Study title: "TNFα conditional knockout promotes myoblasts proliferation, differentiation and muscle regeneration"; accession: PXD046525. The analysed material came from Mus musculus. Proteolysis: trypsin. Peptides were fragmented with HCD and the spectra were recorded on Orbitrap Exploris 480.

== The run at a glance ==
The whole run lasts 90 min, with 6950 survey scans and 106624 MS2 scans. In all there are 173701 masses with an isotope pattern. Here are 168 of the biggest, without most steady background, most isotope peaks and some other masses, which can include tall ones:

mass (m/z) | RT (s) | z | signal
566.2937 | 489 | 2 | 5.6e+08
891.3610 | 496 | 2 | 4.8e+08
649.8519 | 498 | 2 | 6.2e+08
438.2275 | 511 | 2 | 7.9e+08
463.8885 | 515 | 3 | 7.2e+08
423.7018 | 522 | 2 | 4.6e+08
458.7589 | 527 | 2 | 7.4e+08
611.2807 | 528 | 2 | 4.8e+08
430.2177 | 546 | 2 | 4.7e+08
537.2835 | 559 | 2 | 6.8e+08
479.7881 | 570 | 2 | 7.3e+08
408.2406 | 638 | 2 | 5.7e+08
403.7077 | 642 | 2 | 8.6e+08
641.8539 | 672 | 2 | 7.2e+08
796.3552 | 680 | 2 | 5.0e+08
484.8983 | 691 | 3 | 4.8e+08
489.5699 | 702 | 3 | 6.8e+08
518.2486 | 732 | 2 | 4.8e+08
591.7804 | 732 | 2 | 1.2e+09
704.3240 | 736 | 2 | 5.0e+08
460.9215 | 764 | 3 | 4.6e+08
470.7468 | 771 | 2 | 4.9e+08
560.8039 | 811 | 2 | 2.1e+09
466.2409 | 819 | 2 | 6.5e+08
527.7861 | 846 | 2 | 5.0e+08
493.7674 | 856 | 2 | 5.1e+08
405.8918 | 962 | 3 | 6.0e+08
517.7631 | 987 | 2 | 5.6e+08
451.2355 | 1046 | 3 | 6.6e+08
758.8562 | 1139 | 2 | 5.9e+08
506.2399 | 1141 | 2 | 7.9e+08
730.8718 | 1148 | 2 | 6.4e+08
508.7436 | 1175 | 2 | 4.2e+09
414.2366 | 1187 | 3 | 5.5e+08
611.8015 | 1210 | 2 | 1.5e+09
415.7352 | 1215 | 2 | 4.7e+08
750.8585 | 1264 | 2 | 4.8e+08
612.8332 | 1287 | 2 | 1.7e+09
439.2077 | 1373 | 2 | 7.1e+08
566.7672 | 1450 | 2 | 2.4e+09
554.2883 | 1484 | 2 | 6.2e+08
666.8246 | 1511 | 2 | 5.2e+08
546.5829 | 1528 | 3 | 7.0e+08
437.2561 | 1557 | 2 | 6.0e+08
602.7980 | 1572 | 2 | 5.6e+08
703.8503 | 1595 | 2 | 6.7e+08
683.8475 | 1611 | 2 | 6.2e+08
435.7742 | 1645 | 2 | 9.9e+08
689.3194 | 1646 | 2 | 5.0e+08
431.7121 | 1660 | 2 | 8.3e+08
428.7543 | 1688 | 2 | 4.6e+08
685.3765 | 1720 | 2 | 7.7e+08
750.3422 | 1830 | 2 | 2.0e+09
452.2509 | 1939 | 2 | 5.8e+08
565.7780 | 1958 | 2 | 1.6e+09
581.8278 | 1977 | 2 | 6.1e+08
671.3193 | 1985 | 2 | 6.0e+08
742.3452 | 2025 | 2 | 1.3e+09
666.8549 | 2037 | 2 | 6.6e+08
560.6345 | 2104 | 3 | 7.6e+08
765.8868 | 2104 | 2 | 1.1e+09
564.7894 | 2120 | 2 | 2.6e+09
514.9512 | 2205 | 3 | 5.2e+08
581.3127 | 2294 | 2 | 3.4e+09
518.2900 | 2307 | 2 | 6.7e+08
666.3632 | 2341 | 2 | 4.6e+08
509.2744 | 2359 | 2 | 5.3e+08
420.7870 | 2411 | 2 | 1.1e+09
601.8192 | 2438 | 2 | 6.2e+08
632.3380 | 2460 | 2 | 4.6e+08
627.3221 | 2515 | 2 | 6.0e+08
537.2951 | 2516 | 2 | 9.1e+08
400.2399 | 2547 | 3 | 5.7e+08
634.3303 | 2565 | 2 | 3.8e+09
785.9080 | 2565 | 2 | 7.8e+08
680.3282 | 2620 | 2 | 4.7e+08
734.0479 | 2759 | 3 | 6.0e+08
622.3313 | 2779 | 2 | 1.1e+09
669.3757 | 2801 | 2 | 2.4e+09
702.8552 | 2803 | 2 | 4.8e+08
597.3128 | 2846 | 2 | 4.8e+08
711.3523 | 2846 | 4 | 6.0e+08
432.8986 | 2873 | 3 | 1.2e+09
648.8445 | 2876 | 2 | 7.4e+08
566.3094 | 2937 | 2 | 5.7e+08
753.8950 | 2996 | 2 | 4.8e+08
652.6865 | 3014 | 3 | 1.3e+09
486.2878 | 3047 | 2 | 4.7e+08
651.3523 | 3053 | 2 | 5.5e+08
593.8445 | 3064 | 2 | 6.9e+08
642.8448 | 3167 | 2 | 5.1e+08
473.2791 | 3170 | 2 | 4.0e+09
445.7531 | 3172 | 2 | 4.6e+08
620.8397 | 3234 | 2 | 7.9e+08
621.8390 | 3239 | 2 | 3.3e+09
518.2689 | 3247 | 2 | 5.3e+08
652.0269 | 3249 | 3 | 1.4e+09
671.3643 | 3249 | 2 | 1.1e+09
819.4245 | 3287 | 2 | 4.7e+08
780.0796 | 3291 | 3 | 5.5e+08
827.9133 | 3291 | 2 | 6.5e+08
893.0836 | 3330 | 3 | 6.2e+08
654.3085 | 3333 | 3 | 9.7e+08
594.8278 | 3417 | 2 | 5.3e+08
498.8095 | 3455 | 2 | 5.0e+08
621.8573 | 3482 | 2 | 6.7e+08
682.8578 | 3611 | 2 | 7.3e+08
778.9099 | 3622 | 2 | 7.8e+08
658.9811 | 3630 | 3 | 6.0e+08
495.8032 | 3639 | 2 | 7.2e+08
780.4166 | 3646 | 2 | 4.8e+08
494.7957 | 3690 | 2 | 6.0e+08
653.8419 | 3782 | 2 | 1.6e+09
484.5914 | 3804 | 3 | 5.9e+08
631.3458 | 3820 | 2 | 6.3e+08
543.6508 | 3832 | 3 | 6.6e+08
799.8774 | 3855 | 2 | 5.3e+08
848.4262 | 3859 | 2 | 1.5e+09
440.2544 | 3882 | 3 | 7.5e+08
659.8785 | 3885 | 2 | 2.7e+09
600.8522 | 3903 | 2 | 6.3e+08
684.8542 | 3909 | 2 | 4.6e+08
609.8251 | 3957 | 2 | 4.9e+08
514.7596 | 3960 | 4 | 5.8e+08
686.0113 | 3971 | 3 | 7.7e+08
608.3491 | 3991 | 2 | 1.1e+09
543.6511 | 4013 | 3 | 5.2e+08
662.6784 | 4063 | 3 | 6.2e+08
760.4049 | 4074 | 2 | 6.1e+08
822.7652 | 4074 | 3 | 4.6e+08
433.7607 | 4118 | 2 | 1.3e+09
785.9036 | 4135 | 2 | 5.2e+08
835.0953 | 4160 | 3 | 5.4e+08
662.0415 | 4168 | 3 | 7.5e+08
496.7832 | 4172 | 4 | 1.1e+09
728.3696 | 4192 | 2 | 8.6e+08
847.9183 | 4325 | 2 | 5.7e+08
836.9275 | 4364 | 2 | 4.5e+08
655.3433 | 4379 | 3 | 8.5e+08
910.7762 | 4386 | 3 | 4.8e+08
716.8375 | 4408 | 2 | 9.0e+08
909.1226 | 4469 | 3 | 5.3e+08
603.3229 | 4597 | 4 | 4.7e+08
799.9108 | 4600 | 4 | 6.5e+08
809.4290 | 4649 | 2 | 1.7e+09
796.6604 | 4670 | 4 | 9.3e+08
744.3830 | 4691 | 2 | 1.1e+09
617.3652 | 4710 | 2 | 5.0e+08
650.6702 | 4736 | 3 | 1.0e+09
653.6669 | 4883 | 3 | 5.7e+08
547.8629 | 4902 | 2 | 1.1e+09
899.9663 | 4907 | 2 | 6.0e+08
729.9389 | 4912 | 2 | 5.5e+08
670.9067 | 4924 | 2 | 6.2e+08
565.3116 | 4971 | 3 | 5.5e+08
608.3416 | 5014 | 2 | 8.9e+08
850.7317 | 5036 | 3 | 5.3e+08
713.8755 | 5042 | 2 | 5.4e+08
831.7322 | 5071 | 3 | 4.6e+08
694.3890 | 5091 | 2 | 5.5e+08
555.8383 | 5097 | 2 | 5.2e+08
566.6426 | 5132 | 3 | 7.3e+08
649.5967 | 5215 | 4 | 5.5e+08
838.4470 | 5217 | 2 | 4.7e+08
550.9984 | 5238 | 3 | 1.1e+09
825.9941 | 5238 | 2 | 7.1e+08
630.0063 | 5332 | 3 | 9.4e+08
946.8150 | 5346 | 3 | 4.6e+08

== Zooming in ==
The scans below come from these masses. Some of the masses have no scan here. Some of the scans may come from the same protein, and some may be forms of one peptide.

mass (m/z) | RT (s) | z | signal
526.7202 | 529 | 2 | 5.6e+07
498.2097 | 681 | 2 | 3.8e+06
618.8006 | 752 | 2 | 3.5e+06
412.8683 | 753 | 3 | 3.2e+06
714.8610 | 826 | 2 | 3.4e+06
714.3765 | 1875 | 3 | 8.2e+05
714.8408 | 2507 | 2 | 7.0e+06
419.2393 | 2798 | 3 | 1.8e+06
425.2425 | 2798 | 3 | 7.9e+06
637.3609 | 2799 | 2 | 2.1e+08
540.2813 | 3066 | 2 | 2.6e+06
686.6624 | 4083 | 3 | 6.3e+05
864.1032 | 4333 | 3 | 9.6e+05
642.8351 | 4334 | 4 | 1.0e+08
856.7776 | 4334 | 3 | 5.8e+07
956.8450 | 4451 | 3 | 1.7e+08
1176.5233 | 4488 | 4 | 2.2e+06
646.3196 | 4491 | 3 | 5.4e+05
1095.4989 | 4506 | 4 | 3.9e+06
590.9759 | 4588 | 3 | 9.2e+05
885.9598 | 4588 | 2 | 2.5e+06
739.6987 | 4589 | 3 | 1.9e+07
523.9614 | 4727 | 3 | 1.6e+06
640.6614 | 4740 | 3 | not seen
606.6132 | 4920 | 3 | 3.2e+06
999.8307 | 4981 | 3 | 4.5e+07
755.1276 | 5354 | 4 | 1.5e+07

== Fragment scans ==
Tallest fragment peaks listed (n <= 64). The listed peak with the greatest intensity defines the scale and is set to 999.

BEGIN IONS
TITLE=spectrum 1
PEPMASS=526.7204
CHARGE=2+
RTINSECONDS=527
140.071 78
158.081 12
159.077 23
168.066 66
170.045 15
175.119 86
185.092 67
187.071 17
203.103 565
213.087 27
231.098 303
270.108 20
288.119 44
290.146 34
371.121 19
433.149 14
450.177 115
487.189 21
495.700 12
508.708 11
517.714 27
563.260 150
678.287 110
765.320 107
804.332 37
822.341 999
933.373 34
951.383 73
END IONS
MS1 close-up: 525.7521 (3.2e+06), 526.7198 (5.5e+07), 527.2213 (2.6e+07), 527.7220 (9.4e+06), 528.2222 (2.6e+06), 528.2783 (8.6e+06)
Rank 1: TEGSDLC(+57.02)DR
Assignment confidence: almost certain
Peaks accounted for: 822.341 (y7); 203.103 (a2); 231.098 (b2); 563.260 (y4); 450.177 (y3); 678.287 (y5); 765.320 (y6); 175.119 (y1); 951.383 (y8); 288.119 (b3); 804.332 (y7-18); 290.146 (y2); 933.373 (y8-18); 517.714 (prec-18^2); 213.087 (b2-18); 159.077 (int(EG-28)); 270.108 (b3-18); 187.071 (int(EG)); 433.149 (y3-17)

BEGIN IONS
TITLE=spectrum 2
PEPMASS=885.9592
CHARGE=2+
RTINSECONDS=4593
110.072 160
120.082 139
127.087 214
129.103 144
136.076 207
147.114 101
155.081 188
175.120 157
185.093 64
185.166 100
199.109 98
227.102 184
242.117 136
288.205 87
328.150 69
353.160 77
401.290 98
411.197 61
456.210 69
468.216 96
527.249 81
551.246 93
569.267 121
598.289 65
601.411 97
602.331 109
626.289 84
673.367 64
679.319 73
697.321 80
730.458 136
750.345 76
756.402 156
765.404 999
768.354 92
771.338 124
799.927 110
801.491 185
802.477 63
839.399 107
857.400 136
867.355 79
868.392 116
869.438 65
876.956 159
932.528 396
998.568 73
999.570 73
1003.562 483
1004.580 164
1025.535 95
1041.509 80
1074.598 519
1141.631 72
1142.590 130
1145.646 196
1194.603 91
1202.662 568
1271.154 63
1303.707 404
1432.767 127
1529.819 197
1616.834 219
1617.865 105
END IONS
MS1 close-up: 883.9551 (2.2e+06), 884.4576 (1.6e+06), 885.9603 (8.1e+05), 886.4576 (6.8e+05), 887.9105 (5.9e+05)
Rank 1: GPSPETGAAAMAESIIIR
Assignment confidence: almost certain
Peaks accounted for: 765.404 (y15^2); 1202.662 (y12); 1074.598 (y10); 1003.562 (y9); 1303.707 (y13); 932.528 (y8); 1616.834 (y16); 127.087 (a2); 1529.819 (y15); 1145.646 (y11); 155.081 (b2); 801.491 (y7); 876.956 (prec-18^2); 175.120 (y1); 756.402 (y15-18^2); 242.117 (b3); 730.458 (y6); 1432.767 (y14); 569.267 (b6); 799.927 (y16-18^2); 839.399 (b10); 401.290 (y3); 601.411 (y5); 468.216 (b5); 551.246 (b6-18); 768.354 (b9); 288.205 (y2); 626.289 (b7); 527.249 (int(PETGAA)); 697.321 (b8); 750.345 (b9-18); 679.319 (b8-18); 328.150 (int(PET)); 456.210 (int(PETGA)); 598.289 (a7); 185.093 (int(PS))

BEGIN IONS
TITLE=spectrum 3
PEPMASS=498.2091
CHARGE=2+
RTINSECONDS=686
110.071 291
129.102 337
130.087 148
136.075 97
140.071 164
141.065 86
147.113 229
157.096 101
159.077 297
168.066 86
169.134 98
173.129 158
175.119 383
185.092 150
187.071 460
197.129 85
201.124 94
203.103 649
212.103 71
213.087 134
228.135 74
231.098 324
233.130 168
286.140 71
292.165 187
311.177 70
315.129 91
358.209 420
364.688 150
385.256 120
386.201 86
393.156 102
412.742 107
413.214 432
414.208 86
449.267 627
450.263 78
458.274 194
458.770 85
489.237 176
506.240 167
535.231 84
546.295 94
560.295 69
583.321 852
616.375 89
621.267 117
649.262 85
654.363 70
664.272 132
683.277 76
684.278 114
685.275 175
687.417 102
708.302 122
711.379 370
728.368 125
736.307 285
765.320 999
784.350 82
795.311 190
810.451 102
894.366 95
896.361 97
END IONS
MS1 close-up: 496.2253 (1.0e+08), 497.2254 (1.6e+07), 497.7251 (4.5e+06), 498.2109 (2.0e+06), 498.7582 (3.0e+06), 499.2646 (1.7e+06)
Relative to scan 1, this peptide measures about 57.02 Da lighter. Recurring here: that scan's b2 and y1. Shifted by that mass: that scan's y3 to 393.156, y4 to 506.240, y5 to 621.267, y6 to 708.302, y7 to 765.320.
Rank 1: TEGSDLCDR
Assignment confidence: almost certain
Peaks accounted for: 765.320 (y7); 203.103 (a2); 175.119 (y1); 231.098 (b2); 506.240 (y4); 213.087 (b2-18); 708.302 (y6); 621.267 (y5); 393.156 (y3); 894.366 (y8)

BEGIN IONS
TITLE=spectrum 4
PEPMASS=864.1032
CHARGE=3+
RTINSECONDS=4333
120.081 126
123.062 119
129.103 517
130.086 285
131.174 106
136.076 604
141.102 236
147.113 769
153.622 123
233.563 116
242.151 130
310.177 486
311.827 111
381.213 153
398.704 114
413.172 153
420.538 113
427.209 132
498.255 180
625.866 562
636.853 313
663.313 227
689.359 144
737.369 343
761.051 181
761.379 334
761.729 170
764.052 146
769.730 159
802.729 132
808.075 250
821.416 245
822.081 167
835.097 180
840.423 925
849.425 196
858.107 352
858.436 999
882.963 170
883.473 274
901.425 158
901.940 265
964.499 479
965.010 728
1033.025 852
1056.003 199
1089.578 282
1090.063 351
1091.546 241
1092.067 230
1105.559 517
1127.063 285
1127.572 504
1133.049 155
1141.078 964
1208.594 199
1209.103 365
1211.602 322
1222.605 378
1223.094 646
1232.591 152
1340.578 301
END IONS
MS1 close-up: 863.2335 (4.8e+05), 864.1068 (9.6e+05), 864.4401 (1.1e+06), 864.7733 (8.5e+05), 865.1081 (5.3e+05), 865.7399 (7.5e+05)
Rank 1: APDELHYTYLDTFGRPVIVAYK, carrying a sodium ion in place of a proton (+21.982 Da) at an undetermined site
Assignment confidence: highly likely
Peaks accounted for: 858.436 (prec-17^3); 1141.078 (b20^2); 840.423 (y21^3); 1033.025 (y17^2); 147.113 (y1); 136.076 (imm(Y)); 625.866 (y11^2); 1105.559 (b19^2); 129.103 (y1-18); 310.177 (y2); 964.499 (y16^2); 1222.605 (b21^2); 858.107 (prec-18^3); 1211.602 (y20^2); 1340.578 (b11); 130.086 (y1-17); 1089.578 (y18^2); 883.473 (y15^2 isotope); 808.075 (y20^3); 141.102 (a2); 663.313 (b6); 1056.003 (b18^2); 882.963 (y15^2); 769.730 (y19^3); 901.425 (b15^2); 381.213 (y3); 413.172 (b4); 120.081 (imm(F))

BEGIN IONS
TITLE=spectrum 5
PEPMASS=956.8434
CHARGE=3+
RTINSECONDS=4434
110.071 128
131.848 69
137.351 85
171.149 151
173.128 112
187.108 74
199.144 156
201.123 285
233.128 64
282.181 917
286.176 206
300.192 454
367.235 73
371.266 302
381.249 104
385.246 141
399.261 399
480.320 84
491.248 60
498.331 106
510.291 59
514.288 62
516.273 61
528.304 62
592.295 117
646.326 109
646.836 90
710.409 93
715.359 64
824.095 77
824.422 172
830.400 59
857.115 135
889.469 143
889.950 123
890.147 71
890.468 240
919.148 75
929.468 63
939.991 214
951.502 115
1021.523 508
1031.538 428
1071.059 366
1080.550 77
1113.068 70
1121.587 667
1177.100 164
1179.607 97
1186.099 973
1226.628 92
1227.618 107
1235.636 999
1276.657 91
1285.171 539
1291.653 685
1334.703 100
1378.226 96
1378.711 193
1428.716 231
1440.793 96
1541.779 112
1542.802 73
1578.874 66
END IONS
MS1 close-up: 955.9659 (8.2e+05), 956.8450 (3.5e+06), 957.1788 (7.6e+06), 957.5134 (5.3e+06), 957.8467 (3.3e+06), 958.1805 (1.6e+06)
Rank 1: ISVVVETVYTHVLHPYPTQITQSEK
Assignment confidence: almost certain
Peaks accounted for: 1235.636 (y21^2); 1186.099 (y20^2); 282.181 (b3-18); 1291.653 (y11); 1121.587 (y19^2); 1285.171 (y22^2); 1021.523 (y17^2); 300.192 (b3); 1031.538 (y9); 399.261 (b4); 1071.059 (y18^2); 371.266 (a4); 201.123 (b2); 1428.716 (y12); 939.991 (y16^2); 286.176 (int(SVV)); 1177.100 (y20-18^2); 199.144 (int(VV)); 171.149 (int(VV-28)); 889.469 (y15^2); 385.246 (int(SVVV)); 857.115 (y22^3); 110.071 (imm(H)); 592.295 (y5); 173.128 (a2); 646.326 (y11^2); 498.331 (b5); 381.249 (b4-18); 1334.703 (y23^2); 1378.226 (y24^2); 710.409 (b7-18); 1226.628 (y21-18^2); 1276.657 (y22-17^2); 480.320 (b5-18); 919.148 (y24^3); 187.108 (int(SV)); 1113.068 (y19-17^2); 516.273 (y9^2); 491.248 (y4)

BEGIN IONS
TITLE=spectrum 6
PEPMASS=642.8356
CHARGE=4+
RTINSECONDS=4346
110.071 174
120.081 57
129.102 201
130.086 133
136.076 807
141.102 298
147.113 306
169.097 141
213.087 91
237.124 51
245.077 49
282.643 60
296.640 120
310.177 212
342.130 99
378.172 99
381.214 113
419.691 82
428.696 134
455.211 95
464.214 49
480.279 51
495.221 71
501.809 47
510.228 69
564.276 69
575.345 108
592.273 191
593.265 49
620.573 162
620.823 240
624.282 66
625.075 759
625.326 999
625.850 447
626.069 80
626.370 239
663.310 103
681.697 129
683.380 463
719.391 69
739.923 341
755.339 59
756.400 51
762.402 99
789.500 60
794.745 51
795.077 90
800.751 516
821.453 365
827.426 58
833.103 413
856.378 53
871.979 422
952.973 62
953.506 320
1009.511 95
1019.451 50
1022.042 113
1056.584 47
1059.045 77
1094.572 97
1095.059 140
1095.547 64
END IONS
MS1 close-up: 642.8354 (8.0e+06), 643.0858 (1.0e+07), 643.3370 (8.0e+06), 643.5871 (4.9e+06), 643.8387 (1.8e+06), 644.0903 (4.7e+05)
Against scan 4, the neutral mass is about 21.97 Da lighter. Recurring here: scan 4's b6, y1, y2 and y3. Moved by the same mass, divided by the ion's charge: that scan's y15^2 to 871.979, y16^2 to 953.506, y17^2 to 1022.042, y19^3 to 762.402, y20^3 to 800.751.
Rank 1: APDELHYTYLDTFGRPVIVAYK
Assignment confidence: almost certain
Peaks accounted for: 625.326 (y21^4 isotope); 136.076 (imm(Y)); 625.075 (y21^4); 800.751 (y20^3); 683.380 (y12^2); 871.979 (y15^2); 833.103 (y21^3); 821.453 (y14^2); 739.923 (y13^2); 953.506 (y16^2); 147.113 (y1); 141.102 (a2); 310.177 (y2); 129.102 (y1-18); 592.273 (int(PDELH)); 110.071 (imm(H)); 169.097 (b2); 130.086 (y1-17); 681.697 (y17^3); 381.214 (y3); 1022.042 (y17^2); 575.345 (y10^2); 663.310 (b6); 342.130 (int(PDE)); 762.402 (y19^3); 455.211 (b8-18^2); 213.087 (int(PD)); 495.221 (int(DELH)); 719.391 (y18^3); 755.339 (int(PDELHY)); 120.081 (imm(F)); 480.279 (y4); 245.077 (int(DE)); 464.214 (b8^2); 501.809 (y9^2)

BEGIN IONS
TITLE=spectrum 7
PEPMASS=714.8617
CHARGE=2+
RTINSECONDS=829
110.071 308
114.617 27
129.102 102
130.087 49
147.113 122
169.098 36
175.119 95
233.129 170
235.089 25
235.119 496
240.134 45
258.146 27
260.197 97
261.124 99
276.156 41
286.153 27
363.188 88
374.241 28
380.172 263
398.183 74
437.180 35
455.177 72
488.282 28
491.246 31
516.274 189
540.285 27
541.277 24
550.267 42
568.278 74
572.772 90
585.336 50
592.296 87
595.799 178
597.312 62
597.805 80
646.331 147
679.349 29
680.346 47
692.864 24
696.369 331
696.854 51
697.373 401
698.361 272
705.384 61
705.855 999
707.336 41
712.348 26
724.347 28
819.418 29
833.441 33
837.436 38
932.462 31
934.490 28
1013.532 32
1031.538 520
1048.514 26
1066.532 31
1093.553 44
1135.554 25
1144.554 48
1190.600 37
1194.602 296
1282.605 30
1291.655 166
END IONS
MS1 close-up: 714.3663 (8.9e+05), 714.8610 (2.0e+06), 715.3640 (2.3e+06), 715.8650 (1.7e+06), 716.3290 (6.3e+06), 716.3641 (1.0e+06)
Against scan 5, the neutral mass is about 1439.80 Da lighter. The peaks in common include that scan's y4, y5, y9, y9^2, y11 and y11^2.
Rank 1: HPYPTQITQSEK
Assignment confidence: almost certain
Peaks accounted for: 705.855 (prec-18^2); 1031.538 (y9); 235.119 (b2); 110.071 (imm(H)); 1194.602 (y10); 380.172 (b3-18); 516.274 (y9^2); 233.129 (int(PY-28)); 1291.655 (y11); 646.331 (y11^2); 147.113 (y1); 129.102 (y1-18); 261.124 (int(PY)); 363.188 (y3); 592.296 (y5); 597.805 (y10^2); 568.278 (b10-18^2); 398.183 (b3); 705.384 (y6); 130.087 (y1-17); 276.156 (y2); 833.441 (y7); 1013.532 (y9-18); 1066.532 (b9); 491.246 (y4); 1282.605 (b11); 819.418 (b7-18); 934.490 (y8); 724.347 (b6); 258.146 (y2-18); 1048.514 (b9-18); 1135.554 (b10-18)

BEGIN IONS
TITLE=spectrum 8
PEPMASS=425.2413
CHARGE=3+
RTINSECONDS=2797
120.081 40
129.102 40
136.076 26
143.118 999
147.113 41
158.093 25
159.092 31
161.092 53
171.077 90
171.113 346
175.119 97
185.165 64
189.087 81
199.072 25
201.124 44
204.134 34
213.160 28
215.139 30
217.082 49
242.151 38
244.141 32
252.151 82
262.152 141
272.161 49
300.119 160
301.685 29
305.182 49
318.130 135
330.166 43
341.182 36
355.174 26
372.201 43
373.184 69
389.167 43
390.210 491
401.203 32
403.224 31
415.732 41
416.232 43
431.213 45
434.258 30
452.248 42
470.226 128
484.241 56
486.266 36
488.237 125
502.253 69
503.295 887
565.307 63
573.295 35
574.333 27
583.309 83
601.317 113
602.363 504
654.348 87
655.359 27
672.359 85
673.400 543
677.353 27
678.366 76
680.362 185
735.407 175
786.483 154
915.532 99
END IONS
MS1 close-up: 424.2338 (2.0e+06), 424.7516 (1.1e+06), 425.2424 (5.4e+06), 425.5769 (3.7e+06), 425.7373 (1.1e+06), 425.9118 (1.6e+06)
Rank 1: AVTSEIAVLQSR
Assignment confidence: almost certain
Peaks accounted for: 143.118 (a2); 503.295 (y4); 673.400 (y6); 602.363 (y5); 390.210 (y3); 171.113 (b2); 300.119 (int(TSE-18)); 786.483 (y7); 262.152 (y2); 318.130 (int(TSE)); 470.226 (b5-18); 488.237 (b5); 601.317 (b6); 915.532 (y8); 175.119 (y1); 171.077 (int(TS-18)); 654.348 (b7-18); 672.359 (b7); 583.309 (b6-18); 252.151 (y4^2); 189.087 (int(TS)); 373.184 (y3-17); 185.165 (int(VL-28)); 161.092 (int(TS-28)); 272.161 (b3); 217.082 (int(SE)); 431.213 (int(TSEI)); 201.124 (int(VT)); 372.201 (y3-18); 330.166 (int(SEI)); 242.151 (int(LQ)); 486.266 (y4-17); 341.182 (b4-18); 244.141 (y2-18); 401.203 (int(SEIA)); 301.685 (y5^2); 213.160 (int(VL)); 199.072 (int(SE-18)); 158.093 (y1-17)

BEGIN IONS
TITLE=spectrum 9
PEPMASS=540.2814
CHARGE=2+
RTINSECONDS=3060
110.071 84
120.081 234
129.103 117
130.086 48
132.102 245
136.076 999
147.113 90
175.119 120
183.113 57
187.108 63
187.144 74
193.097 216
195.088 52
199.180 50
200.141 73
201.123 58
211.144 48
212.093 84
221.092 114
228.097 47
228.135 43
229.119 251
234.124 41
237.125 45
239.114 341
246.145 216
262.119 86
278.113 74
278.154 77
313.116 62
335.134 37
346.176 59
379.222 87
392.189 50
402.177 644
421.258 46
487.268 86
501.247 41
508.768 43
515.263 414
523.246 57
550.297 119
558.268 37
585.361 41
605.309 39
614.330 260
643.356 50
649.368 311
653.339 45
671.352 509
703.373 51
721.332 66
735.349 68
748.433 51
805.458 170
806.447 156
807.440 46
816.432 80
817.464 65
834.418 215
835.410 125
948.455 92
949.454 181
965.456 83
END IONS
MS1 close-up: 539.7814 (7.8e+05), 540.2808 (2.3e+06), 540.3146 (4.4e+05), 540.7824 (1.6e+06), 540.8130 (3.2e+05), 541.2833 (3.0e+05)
Rank 1: THYIVGYNL
Assignment confidence: almost certain
Peaks accounted for: 136.076 (imm(Y)); 402.177 (b3); 671.352 (b6); 515.263 (b4); 239.114 (b2); 614.330 (b5); 229.119 (y2-17); 132.102 (y1); 246.145 (y2); 193.097 (int(GY-28)); 834.418 (b7); 221.092 (int(GY)); 948.455 (b8); 487.268 (a4); 110.071 (imm(H)); 278.113 (int(YN)); 643.356 (a6); 653.339 (b6-18); 228.135 (y2-18); 335.134 (int(GYN))

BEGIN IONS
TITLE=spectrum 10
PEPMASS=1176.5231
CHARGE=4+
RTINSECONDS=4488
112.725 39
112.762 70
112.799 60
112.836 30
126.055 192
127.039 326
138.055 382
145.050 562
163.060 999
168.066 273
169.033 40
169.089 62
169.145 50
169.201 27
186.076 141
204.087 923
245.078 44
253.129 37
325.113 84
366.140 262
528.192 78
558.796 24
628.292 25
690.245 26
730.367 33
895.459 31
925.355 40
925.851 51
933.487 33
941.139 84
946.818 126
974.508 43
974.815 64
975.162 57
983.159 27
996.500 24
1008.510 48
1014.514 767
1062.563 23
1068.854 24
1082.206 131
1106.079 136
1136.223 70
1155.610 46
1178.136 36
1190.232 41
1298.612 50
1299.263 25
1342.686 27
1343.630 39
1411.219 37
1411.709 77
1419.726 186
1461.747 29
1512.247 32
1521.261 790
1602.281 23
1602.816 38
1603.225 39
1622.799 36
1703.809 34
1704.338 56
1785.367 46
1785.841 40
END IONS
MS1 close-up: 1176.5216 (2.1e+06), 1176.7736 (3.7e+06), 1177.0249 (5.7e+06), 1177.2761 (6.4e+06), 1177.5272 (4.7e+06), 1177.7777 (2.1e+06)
Rank 1: DEIGN(+1864.63)VSTSHLLILDDSVEMEIRPR
Assignment confidence: highly likely
Peaks accounted for: 204.087 (HexNAc oxonium); 1521.261 (Y1^2); 1014.514 (Y1^3); 138.055 (HexNAc fragment oxonium); 168.066 (HexNAc-2H2O oxonium); 366.140 (HexHexNAc oxonium); 1419.726 (Y0^2); 186.076 (HexNAc-H2O oxonium); 1106.079 (y19^2); 1082.206 (Y2^3); 946.818 (Y0^3); 528.192 (Hex2HexNAc oxonium); 1136.223 (Y3^3); 1155.610 (y20^2); 245.078 (b2); 1190.232 (Y4^3); 1622.799 (Y2^2); 730.367 (y12^2); 628.292 (b6); 558.796 (y9^2); 1062.563 (y18^2)

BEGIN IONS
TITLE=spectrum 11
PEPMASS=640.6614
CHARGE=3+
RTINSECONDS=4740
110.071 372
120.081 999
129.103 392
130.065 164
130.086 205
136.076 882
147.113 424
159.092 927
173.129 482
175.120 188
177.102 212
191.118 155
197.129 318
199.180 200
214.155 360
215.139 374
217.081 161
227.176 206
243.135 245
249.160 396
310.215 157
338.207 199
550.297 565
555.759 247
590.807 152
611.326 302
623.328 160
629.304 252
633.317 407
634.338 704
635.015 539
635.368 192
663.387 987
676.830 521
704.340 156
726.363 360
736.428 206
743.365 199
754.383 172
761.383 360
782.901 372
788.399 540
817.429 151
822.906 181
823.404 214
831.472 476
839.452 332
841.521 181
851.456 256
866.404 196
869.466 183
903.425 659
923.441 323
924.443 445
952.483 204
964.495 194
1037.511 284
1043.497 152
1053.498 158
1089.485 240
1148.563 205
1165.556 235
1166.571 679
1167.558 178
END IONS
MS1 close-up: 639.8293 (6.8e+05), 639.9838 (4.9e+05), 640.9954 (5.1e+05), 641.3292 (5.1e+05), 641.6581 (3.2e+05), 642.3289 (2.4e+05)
Rank 1: HLGLEIPAWDGPC(+57.02)VLDK
Assignment confidence: highly likely
Peaks accounted for: 663.387 (b6); 159.092 (imm(W)); 903.425 (y8); 550.297 (b5); 788.399 (y7); 676.830 (y12-18^2); 831.472 (b8); 147.113 (y1); 129.103 (y1-18); 110.071 (imm(H)); 629.304 (y11^2); 130.086 (y1-17)

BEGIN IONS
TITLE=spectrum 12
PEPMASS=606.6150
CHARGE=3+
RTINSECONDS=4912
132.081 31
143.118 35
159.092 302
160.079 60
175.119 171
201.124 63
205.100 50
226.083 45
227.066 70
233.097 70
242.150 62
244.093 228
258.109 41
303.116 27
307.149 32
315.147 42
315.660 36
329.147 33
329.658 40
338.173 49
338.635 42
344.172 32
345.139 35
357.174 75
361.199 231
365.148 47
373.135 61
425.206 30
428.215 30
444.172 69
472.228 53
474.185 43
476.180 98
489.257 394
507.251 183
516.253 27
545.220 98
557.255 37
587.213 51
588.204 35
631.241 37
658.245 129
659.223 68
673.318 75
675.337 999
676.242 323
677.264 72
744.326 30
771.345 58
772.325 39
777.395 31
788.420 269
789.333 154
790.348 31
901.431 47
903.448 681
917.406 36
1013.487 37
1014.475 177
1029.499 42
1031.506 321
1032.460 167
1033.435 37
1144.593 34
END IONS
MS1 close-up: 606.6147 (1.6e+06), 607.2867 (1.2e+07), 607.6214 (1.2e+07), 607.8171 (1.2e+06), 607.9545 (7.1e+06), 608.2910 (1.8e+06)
Rank 1: unidentified
Seems to contain ions of: MTDQEAIQDLWQWR [z=3] - 175.119 (y1); 233.097 (b2); 361.199 (y2); 476.180 (b4); 489.257 (y3); 675.337 (y4); 788.420 (y5); 903.448 (y6); 917.406 (b8); 1031.506 (y7); 1144.593 (y8)

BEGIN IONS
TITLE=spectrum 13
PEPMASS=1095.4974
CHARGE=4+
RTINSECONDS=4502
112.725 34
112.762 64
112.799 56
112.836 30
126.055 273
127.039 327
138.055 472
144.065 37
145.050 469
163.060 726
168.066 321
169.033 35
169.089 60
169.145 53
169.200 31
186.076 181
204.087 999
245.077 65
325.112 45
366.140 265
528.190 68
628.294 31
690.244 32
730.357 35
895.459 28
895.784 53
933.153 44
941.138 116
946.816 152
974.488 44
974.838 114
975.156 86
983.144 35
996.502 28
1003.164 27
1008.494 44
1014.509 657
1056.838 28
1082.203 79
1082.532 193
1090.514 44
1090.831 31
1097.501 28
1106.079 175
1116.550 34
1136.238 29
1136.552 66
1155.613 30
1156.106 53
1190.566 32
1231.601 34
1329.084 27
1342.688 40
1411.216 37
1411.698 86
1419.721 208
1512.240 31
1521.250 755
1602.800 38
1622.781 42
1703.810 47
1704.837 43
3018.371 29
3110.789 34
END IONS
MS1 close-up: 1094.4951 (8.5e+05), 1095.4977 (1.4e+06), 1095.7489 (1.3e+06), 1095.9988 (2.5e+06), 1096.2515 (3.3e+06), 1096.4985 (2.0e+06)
Rank 1: DEIGN(+1540.53)VSTSHLLILDDSVEMEIRPR
Assignment confidence: highly likely
Peaks accounted for: 204.087 (HexNAc oxonium); 1521.250 (Y1^2); 1014.509 (Y1^3); 138.055 (HexNAc fragment oxonium); 168.066 (HexNAc-2H2O oxonium); 366.140 (HexHexNAc oxonium); 1419.721 (Y0^2); 1082.532 (Y2^3 isotope); 186.076 (HexNAc-H2O oxonium); 1106.079 (y19^2); 946.816 (Y0^3); 1082.203 (Y2^3); 528.190 (Hex2HexNAc oxonium); 245.077 (b2); 1156.106 (y20^2 isotope); 1703.810 (Y3^2); 1704.837 (b16-18); 1622.781 (Y2^2); 144.065 (HexNAc fragment oxonium); 730.357 (y12^2); 1231.601 (y10); 628.294 (b6); 1155.613 (y20^2); 1136.238 (Y3^3)

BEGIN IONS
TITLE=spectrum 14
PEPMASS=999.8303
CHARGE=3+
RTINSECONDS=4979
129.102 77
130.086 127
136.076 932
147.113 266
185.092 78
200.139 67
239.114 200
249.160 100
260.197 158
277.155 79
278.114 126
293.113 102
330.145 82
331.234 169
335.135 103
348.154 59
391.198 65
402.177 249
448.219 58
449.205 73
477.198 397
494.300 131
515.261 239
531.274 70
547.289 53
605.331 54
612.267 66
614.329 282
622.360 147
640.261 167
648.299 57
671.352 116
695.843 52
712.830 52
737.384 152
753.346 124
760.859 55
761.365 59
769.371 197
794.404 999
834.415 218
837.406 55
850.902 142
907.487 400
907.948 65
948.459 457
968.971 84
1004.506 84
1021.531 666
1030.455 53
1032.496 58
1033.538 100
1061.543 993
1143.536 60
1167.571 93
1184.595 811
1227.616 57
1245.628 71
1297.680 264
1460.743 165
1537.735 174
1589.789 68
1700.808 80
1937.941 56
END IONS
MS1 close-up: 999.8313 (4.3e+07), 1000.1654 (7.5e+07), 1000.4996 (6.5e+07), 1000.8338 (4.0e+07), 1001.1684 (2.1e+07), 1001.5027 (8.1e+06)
Against scan 9, the neutral mass is about 1917.92 Da heavier. Shared peaks include scan 9's b2, b3, b4, b5, b6, b7 and b8.
Rank 1: THYIVGYNLPSYEYLYNLGDQYALK
Assignment confidence: almost certain
Peaks accounted for: 794.404 (y7); 1061.543 (b9); 136.076 (imm(Y)); 1184.595 (y10); 1021.531 (y9); 948.459 (b8); 907.487 (y8); 477.198 (int(PSYE)); 614.329 (b5); 147.113 (y1); 1297.680 (y11); 402.177 (b3); 515.261 (b4); 834.415 (b7); 239.114 (b2); 769.371 (b13^2); 1537.735 (b13); 331.234 (y3); 640.261 (int(PSYEY)); 1460.743 (y12); 260.197 (y2); 737.384 (y6); 622.360 (y5); 850.902 (b14^2); 494.300 (y4); 130.086 (y1-17); 278.114 (int(YN)); 753.346 (int(PSYEYL)); 671.352 (b6); 335.135 (int(GYN)); 293.113 (int(YE)); 249.160 (int(YI-28)); 1167.571 (y10-17); 968.971 (y16^2); 1004.506 (y9-17); 330.145 (int(PSY-18)); 1700.808 (b14); 277.155 (int(YI)); 185.092 (int(PS)); 129.102 (y1-18); 1245.628 (b11); 531.274 (b9^2); 1589.789 (y13); 391.198 (int(YNL)); 348.154 (int(PSY)); 761.365 (b13-17^2 isotope); 448.219 (int(GYNL)); 1227.616 (b11-18); 760.859 (b13-17^2); 605.331 (y5-17); 695.843 (b12-18^2)

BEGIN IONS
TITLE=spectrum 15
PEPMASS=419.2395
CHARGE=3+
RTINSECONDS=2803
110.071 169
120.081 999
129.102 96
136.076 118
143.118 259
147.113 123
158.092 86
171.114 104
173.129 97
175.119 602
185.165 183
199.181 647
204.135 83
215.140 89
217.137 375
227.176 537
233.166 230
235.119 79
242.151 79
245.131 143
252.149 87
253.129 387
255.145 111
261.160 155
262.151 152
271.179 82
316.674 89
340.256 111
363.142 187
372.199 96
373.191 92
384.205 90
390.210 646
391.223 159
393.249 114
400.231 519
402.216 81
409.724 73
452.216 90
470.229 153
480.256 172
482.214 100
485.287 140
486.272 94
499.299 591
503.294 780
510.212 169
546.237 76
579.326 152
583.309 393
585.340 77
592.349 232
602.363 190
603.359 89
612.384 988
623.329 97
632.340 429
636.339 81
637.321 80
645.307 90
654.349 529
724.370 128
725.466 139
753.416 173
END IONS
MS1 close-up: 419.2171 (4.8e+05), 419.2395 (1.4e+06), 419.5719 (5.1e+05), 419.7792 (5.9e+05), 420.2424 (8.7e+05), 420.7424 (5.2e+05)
Rank 1: AVT(-18.01)SEIAVLQSR
Assignment confidence: about even
Could also be: AVTS(-18.01)EIAVLQSR - less likely; AVTSE(-18.01)IAVLQSR - less likely
Localization is not certain.
Peaks accounted for, taking the likeliest candidate: 503.294 (y4); 390.210 (y3); 175.119 (y1); 654.349 (b7); 583.309 (b6); 143.118 (a2); 602.363 (y5); 753.416 (b8); 470.229 (b5); 262.151 (y2); 485.287 (y4-18); 171.114 (b2); 372.199 (y3-18); 486.272 (y4-17); 452.216 (b5-18); 252.149 (y4^2); 158.092 (y1-17); 636.339 (b7-18); 585.340 (y5-17)

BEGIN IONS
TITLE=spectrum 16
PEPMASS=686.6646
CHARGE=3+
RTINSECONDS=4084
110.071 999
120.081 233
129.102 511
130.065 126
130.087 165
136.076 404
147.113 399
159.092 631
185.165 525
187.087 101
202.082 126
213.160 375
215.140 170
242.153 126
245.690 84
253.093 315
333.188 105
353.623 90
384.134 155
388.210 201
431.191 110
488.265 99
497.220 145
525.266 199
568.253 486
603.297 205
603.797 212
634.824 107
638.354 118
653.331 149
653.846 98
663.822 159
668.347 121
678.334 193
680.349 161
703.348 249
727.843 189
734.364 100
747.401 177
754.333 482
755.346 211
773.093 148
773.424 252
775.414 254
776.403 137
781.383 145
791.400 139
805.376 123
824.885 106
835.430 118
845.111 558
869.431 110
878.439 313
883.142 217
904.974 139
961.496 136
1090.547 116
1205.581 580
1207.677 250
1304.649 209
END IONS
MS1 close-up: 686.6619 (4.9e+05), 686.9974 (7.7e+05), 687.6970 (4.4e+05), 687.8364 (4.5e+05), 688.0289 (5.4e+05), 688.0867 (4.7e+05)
Rank 1: HDMLAWVN(+0.98)DSLHLNYTK
Assignment confidence: almost certain
Peaks accounted for: 110.071 (imm(H)); 159.092 (imm(W)); 1205.581 (y10); 129.102 (y1-18); 568.253 (b5); 754.333 (b6); 136.076 (imm(Y)); 147.113 (y1); 253.093 (b2); 775.414 (y6); 603.797 (y10^2 isotope); 1304.649 (y11); 603.297 (y10^2); 388.210 (y6^2); 525.266 (y4); 130.087 (y1-17); 384.134 (b3); 781.383 (y13^2); 497.220 (b4); 638.354 (y5); 1090.547 (y9); 488.265 (y8^2)

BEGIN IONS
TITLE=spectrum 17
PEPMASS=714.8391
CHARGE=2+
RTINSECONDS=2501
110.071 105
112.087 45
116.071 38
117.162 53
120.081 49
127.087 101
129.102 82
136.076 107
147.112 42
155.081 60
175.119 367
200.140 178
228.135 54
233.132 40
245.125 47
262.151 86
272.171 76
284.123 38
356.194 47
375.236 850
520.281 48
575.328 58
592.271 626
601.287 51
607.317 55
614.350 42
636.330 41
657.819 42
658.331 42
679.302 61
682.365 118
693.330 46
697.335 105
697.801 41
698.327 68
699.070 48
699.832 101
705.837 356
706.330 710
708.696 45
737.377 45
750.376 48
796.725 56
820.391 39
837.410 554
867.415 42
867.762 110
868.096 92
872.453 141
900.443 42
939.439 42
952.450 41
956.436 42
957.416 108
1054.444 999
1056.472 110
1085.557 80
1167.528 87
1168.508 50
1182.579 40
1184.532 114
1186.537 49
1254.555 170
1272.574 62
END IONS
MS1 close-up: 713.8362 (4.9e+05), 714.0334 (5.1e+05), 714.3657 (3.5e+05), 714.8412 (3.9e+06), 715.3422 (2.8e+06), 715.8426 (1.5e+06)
Rank 1: NIQVDSPYDISR with a sodium ion in place of a proton (+21.982 Da); the site is not settled
Assignment confidence: highly likely
Peaks accounted for: 1054.444 (b9); 375.236 (y3); 706.330 (prec-17^2); 592.271 (b5); 837.410 (y7); 175.119 (y1); 705.837 (prec-18^2); 200.140 (a2); 1254.555 (b11); 1184.532 (y10-17); 1056.472 (y9-17); 136.076 (imm(Y)); 1167.528 (b10); 262.151 (y2); 679.302 (b6); 228.135 (b2); 750.376 (y6); 356.194 (b3); 245.125 (y2-17); 112.087 (imm(R-17)); 657.819 (y11^2); 820.391 (y7-17)

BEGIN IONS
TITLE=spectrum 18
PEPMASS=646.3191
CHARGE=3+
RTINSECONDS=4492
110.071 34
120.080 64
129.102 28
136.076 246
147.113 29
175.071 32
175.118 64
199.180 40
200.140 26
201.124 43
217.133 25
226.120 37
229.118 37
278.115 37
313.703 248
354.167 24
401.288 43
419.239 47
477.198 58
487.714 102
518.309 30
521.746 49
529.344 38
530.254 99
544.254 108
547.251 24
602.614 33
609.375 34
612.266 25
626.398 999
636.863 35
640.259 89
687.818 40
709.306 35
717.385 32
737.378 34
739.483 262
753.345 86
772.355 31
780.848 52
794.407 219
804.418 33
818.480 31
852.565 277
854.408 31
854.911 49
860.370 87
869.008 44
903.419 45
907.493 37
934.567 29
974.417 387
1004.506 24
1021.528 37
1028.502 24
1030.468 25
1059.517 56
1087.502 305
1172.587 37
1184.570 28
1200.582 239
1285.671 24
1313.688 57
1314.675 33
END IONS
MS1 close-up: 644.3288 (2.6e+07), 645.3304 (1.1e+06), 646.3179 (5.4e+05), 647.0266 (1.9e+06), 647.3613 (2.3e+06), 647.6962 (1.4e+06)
Relative to scan 14, the neutral mass is about 1060.53 Da lighter. The peaks in common include scan 14's y1, y6, y7, y8 and y9. Shifted by that mass: scan 14's b13 to 477.198 (b4 here).
Rank 1: PSYEYLYNLGDQYALK
Assignment confidence: highly likely
Peaks accounted for: 136.076 (imm(Y)); 794.407 (y7); 640.259 (b5); 753.345 (b6); 477.198 (b4); 1021.528 (y9); 907.493 (y8); 737.378 (y6); 147.113 (y1); 129.102 (y1-18); 1030.468 (b8); 612.266 (a5); 1004.506 (y9-17)

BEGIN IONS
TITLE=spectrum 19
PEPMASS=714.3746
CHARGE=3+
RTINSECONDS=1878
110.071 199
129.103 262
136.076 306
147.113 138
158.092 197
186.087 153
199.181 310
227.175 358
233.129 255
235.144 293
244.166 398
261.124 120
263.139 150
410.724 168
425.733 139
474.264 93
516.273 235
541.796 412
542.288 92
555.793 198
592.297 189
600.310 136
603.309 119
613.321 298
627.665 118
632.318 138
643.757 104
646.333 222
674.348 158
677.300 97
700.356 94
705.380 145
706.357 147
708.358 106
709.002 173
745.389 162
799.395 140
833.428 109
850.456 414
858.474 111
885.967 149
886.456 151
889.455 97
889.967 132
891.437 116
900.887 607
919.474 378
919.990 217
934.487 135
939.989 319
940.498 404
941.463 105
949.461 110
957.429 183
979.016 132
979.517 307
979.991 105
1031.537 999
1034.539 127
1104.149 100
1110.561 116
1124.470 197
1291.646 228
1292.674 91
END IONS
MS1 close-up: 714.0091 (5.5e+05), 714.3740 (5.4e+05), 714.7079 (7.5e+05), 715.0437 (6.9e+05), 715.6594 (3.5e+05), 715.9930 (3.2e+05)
Against scan 7, this peptide measures about 712.39 Da heavier. The peaks in common include scan 7's y5, y6, y7, y8, y9, y9^2, y11 and y11^2. Moved by the same mass: that scan's b3 to 1110.561 (b9 here).
Rank 1: VYTHVLHPYPTQITQSEK
Assignment confidence: almost certain
Peaks accounted for: 1031.537 (y9); 850.456 (b7); 940.498 (y16^2 isotope); 939.989 (y16^2); 136.076 (imm(Y)); 235.144 (a2); 129.103 (y1-18); 516.273 (y9^2); 1291.646 (y11); 646.333 (y11^2); 110.071 (imm(H)); 555.793 (b9^2); 592.297 (y5); 263.139 (b2); 706.357 (y12-17^2); 705.380 (y6); 425.733 (b7^2); 147.113 (y1); 600.310 (b5); 934.487 (y8); 889.967 (b15^2); 1110.561 (b9); 833.428 (y7); 708.358 (prec-18^3); 889.455 (y15^2); 474.264 (b8^2)

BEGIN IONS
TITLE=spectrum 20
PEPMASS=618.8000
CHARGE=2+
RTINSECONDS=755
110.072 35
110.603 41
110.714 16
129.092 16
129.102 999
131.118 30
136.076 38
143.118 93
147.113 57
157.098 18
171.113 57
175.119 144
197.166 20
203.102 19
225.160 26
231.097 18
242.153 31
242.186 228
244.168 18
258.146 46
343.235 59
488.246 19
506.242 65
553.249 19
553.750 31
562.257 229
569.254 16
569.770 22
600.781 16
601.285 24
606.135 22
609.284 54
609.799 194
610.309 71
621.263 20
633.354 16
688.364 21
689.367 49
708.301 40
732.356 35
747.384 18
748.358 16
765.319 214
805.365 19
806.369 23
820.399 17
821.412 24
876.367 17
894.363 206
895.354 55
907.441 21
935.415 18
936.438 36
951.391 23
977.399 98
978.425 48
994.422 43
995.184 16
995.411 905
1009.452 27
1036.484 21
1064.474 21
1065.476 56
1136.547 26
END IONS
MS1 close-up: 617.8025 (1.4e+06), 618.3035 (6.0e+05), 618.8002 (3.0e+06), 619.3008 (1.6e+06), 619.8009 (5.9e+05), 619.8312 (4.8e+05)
Against scan 3, this peptide measures about 241.18 Da heavier. Recurring here: that scan's y1, y4, y5, y6, y7 and y8.
Rank 1: LKTEGSDLCDR
Assignment confidence: almost certain
Peaks accounted for: 995.411 (y9); 562.257 (y10^2); 242.186 (b2); 765.319 (y7); 894.363 (y8); 609.799 (prec-18^2); 175.119 (y1); 977.399 (y9-18); 506.242 (y4); 343.235 (b3); 708.301 (y6); 553.750 (y10-17^2); 225.160 (b2-17); 621.263 (y5); 553.249 (y10-18^2); 203.102 (int(TE-28)); 231.097 (int(TE))

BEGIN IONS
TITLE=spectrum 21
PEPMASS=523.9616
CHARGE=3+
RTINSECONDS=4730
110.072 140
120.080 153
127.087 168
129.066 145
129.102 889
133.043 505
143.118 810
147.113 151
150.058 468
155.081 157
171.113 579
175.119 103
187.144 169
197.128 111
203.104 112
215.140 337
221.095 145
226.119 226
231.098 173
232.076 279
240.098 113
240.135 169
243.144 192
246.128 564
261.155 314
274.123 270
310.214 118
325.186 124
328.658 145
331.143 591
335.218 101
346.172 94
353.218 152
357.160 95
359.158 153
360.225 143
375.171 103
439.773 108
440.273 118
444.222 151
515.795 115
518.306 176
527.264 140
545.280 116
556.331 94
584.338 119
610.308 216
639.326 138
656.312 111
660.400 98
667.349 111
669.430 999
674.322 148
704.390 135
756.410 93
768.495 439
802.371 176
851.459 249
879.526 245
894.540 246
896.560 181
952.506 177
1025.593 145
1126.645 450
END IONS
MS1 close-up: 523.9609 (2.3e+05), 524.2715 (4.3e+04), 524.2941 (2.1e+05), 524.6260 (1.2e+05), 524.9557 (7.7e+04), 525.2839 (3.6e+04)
Rank 1: VAC(+57.02)ITEQVLT(-18.01)LVNK
Assignment confidence: highly likely
Peaks accounted for: 669.430 (y6); 129.102 (y1-18); 143.118 (a2); 331.143 (b3); 171.113 (b2); 246.128 (int(C(+57.02)I-28)); 133.043 (imm(C(cam))); 1126.645 (y10); 768.495 (y7); 215.140 (int(IT)); 261.155 (y2); 232.076 (int(AC(+57.02))); 274.123 (int(C(+57.02)I)); 879.526 (y8-17); 243.144 (y2-18); 896.560 (y8); 802.371 (b7); 231.098 (int(TE)); 187.144 (int(IT-28)); 359.158 (int(TEQ)); 444.222 (b4); 147.113 (y1); 674.322 (b6); 1025.593 (y9); 360.225 (y3); 527.264 (b5-18); 310.214 (int(LT(-18.01)L)); 440.273 (y8-17^2); 545.280 (b5); 203.104 (int(TE-28)); 656.312 (b6-18); 197.128 (int(LT(-18.01))); 439.773 (y8-18^2); 375.171 (int(C(+57.02)IT)); 335.218 (y6^2); 357.160 (int(C(+57.02)IT-18))

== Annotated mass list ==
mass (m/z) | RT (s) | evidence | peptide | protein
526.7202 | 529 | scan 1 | TEGSDLC(+57.02)DR | Rpn1
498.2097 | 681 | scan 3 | TEGSDLCDR | Rpn1
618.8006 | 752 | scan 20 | LKTEGSDLCDR | Rpn1
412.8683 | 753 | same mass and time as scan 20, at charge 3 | LKTEGSDLCDR | Rpn1
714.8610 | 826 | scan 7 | HPYPTQITQSEK | Rpn1
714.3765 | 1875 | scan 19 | VYTHVLHPYPTQITQSEK | Rpn1
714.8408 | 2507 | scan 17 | NIQVDSPYDISR, carrying a sodium ion in place of a proton (+21.982 Da) at an undetermined site | Rpn1
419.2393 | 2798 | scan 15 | AVT(-18.01)SEIAVLQSR (site uncertain) | Rpn1
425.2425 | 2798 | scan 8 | AVTSEIAVLQSR | Rpn1
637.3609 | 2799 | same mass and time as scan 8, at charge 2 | AVTSEIAVLQSR | Rpn1
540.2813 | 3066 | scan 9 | THYIVGYNL | Rpn1
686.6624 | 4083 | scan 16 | HDMLAWVN(+0.98)DSLHLNYTK | Mapre3
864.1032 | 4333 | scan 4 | APDELHYTYLDTFGRPVIVAYK with a sodium ion in place of a proton (+21.982 Da) (unlocalised) | Rpn1
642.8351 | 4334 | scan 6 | APDELHYTYLDTFGRPVIVAYK | Rpn1
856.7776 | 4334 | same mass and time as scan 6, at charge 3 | APDELHYTYLDTFGRPVIVAYK | Rpn1
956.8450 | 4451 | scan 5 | ISVVVETVYTHVLHPYPTQITQSEK | Rpn1
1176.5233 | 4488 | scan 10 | DEIGN(+1864.63)VSTSHLLILDDSVEMEIRPR | Rpn1
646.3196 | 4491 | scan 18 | PSYEYLYNLGDQYALK | Rpn1
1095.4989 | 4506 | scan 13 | DEIGN(+1540.53)VSTSHLLILDDSVEMEIRPR | Rpn1
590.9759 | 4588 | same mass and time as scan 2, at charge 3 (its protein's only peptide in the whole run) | GPSPETGAAAMAESIIIR | Nploc4 (rests on one peptide)
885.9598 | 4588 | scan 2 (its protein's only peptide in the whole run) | GPSPETGAAAMAESIIIR | Nploc4 (rests on one peptide)
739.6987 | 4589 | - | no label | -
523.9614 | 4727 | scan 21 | VAC(+57.02)ITEQVLT(-18.01)LVNK | Rpn1
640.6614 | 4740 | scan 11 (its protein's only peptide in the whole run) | HLGLEIPAWDGPC(+57.02)VLDK | Sirt6 (rests on one peptide)
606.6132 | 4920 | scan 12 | no label | -
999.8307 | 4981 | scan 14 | THYIVGYNLPSYEYLYNLGDQYALK | Rpn1
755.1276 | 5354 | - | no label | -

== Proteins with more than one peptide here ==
- Scans 1, 3, 4, 5, 6, 7, 8, 9, 10, 13, 14, 15, 17, 18, 19, 20 and 21: 13 peptides of Dolichyl-diphosphooligosaccharide--protein glycosyltransferase subunit 1 (Rpn1, Q91YQ5). These scans cover residues 128-152, 296-320, 329-353, 381-414, 476-489 and 526-548 of its 608 residues.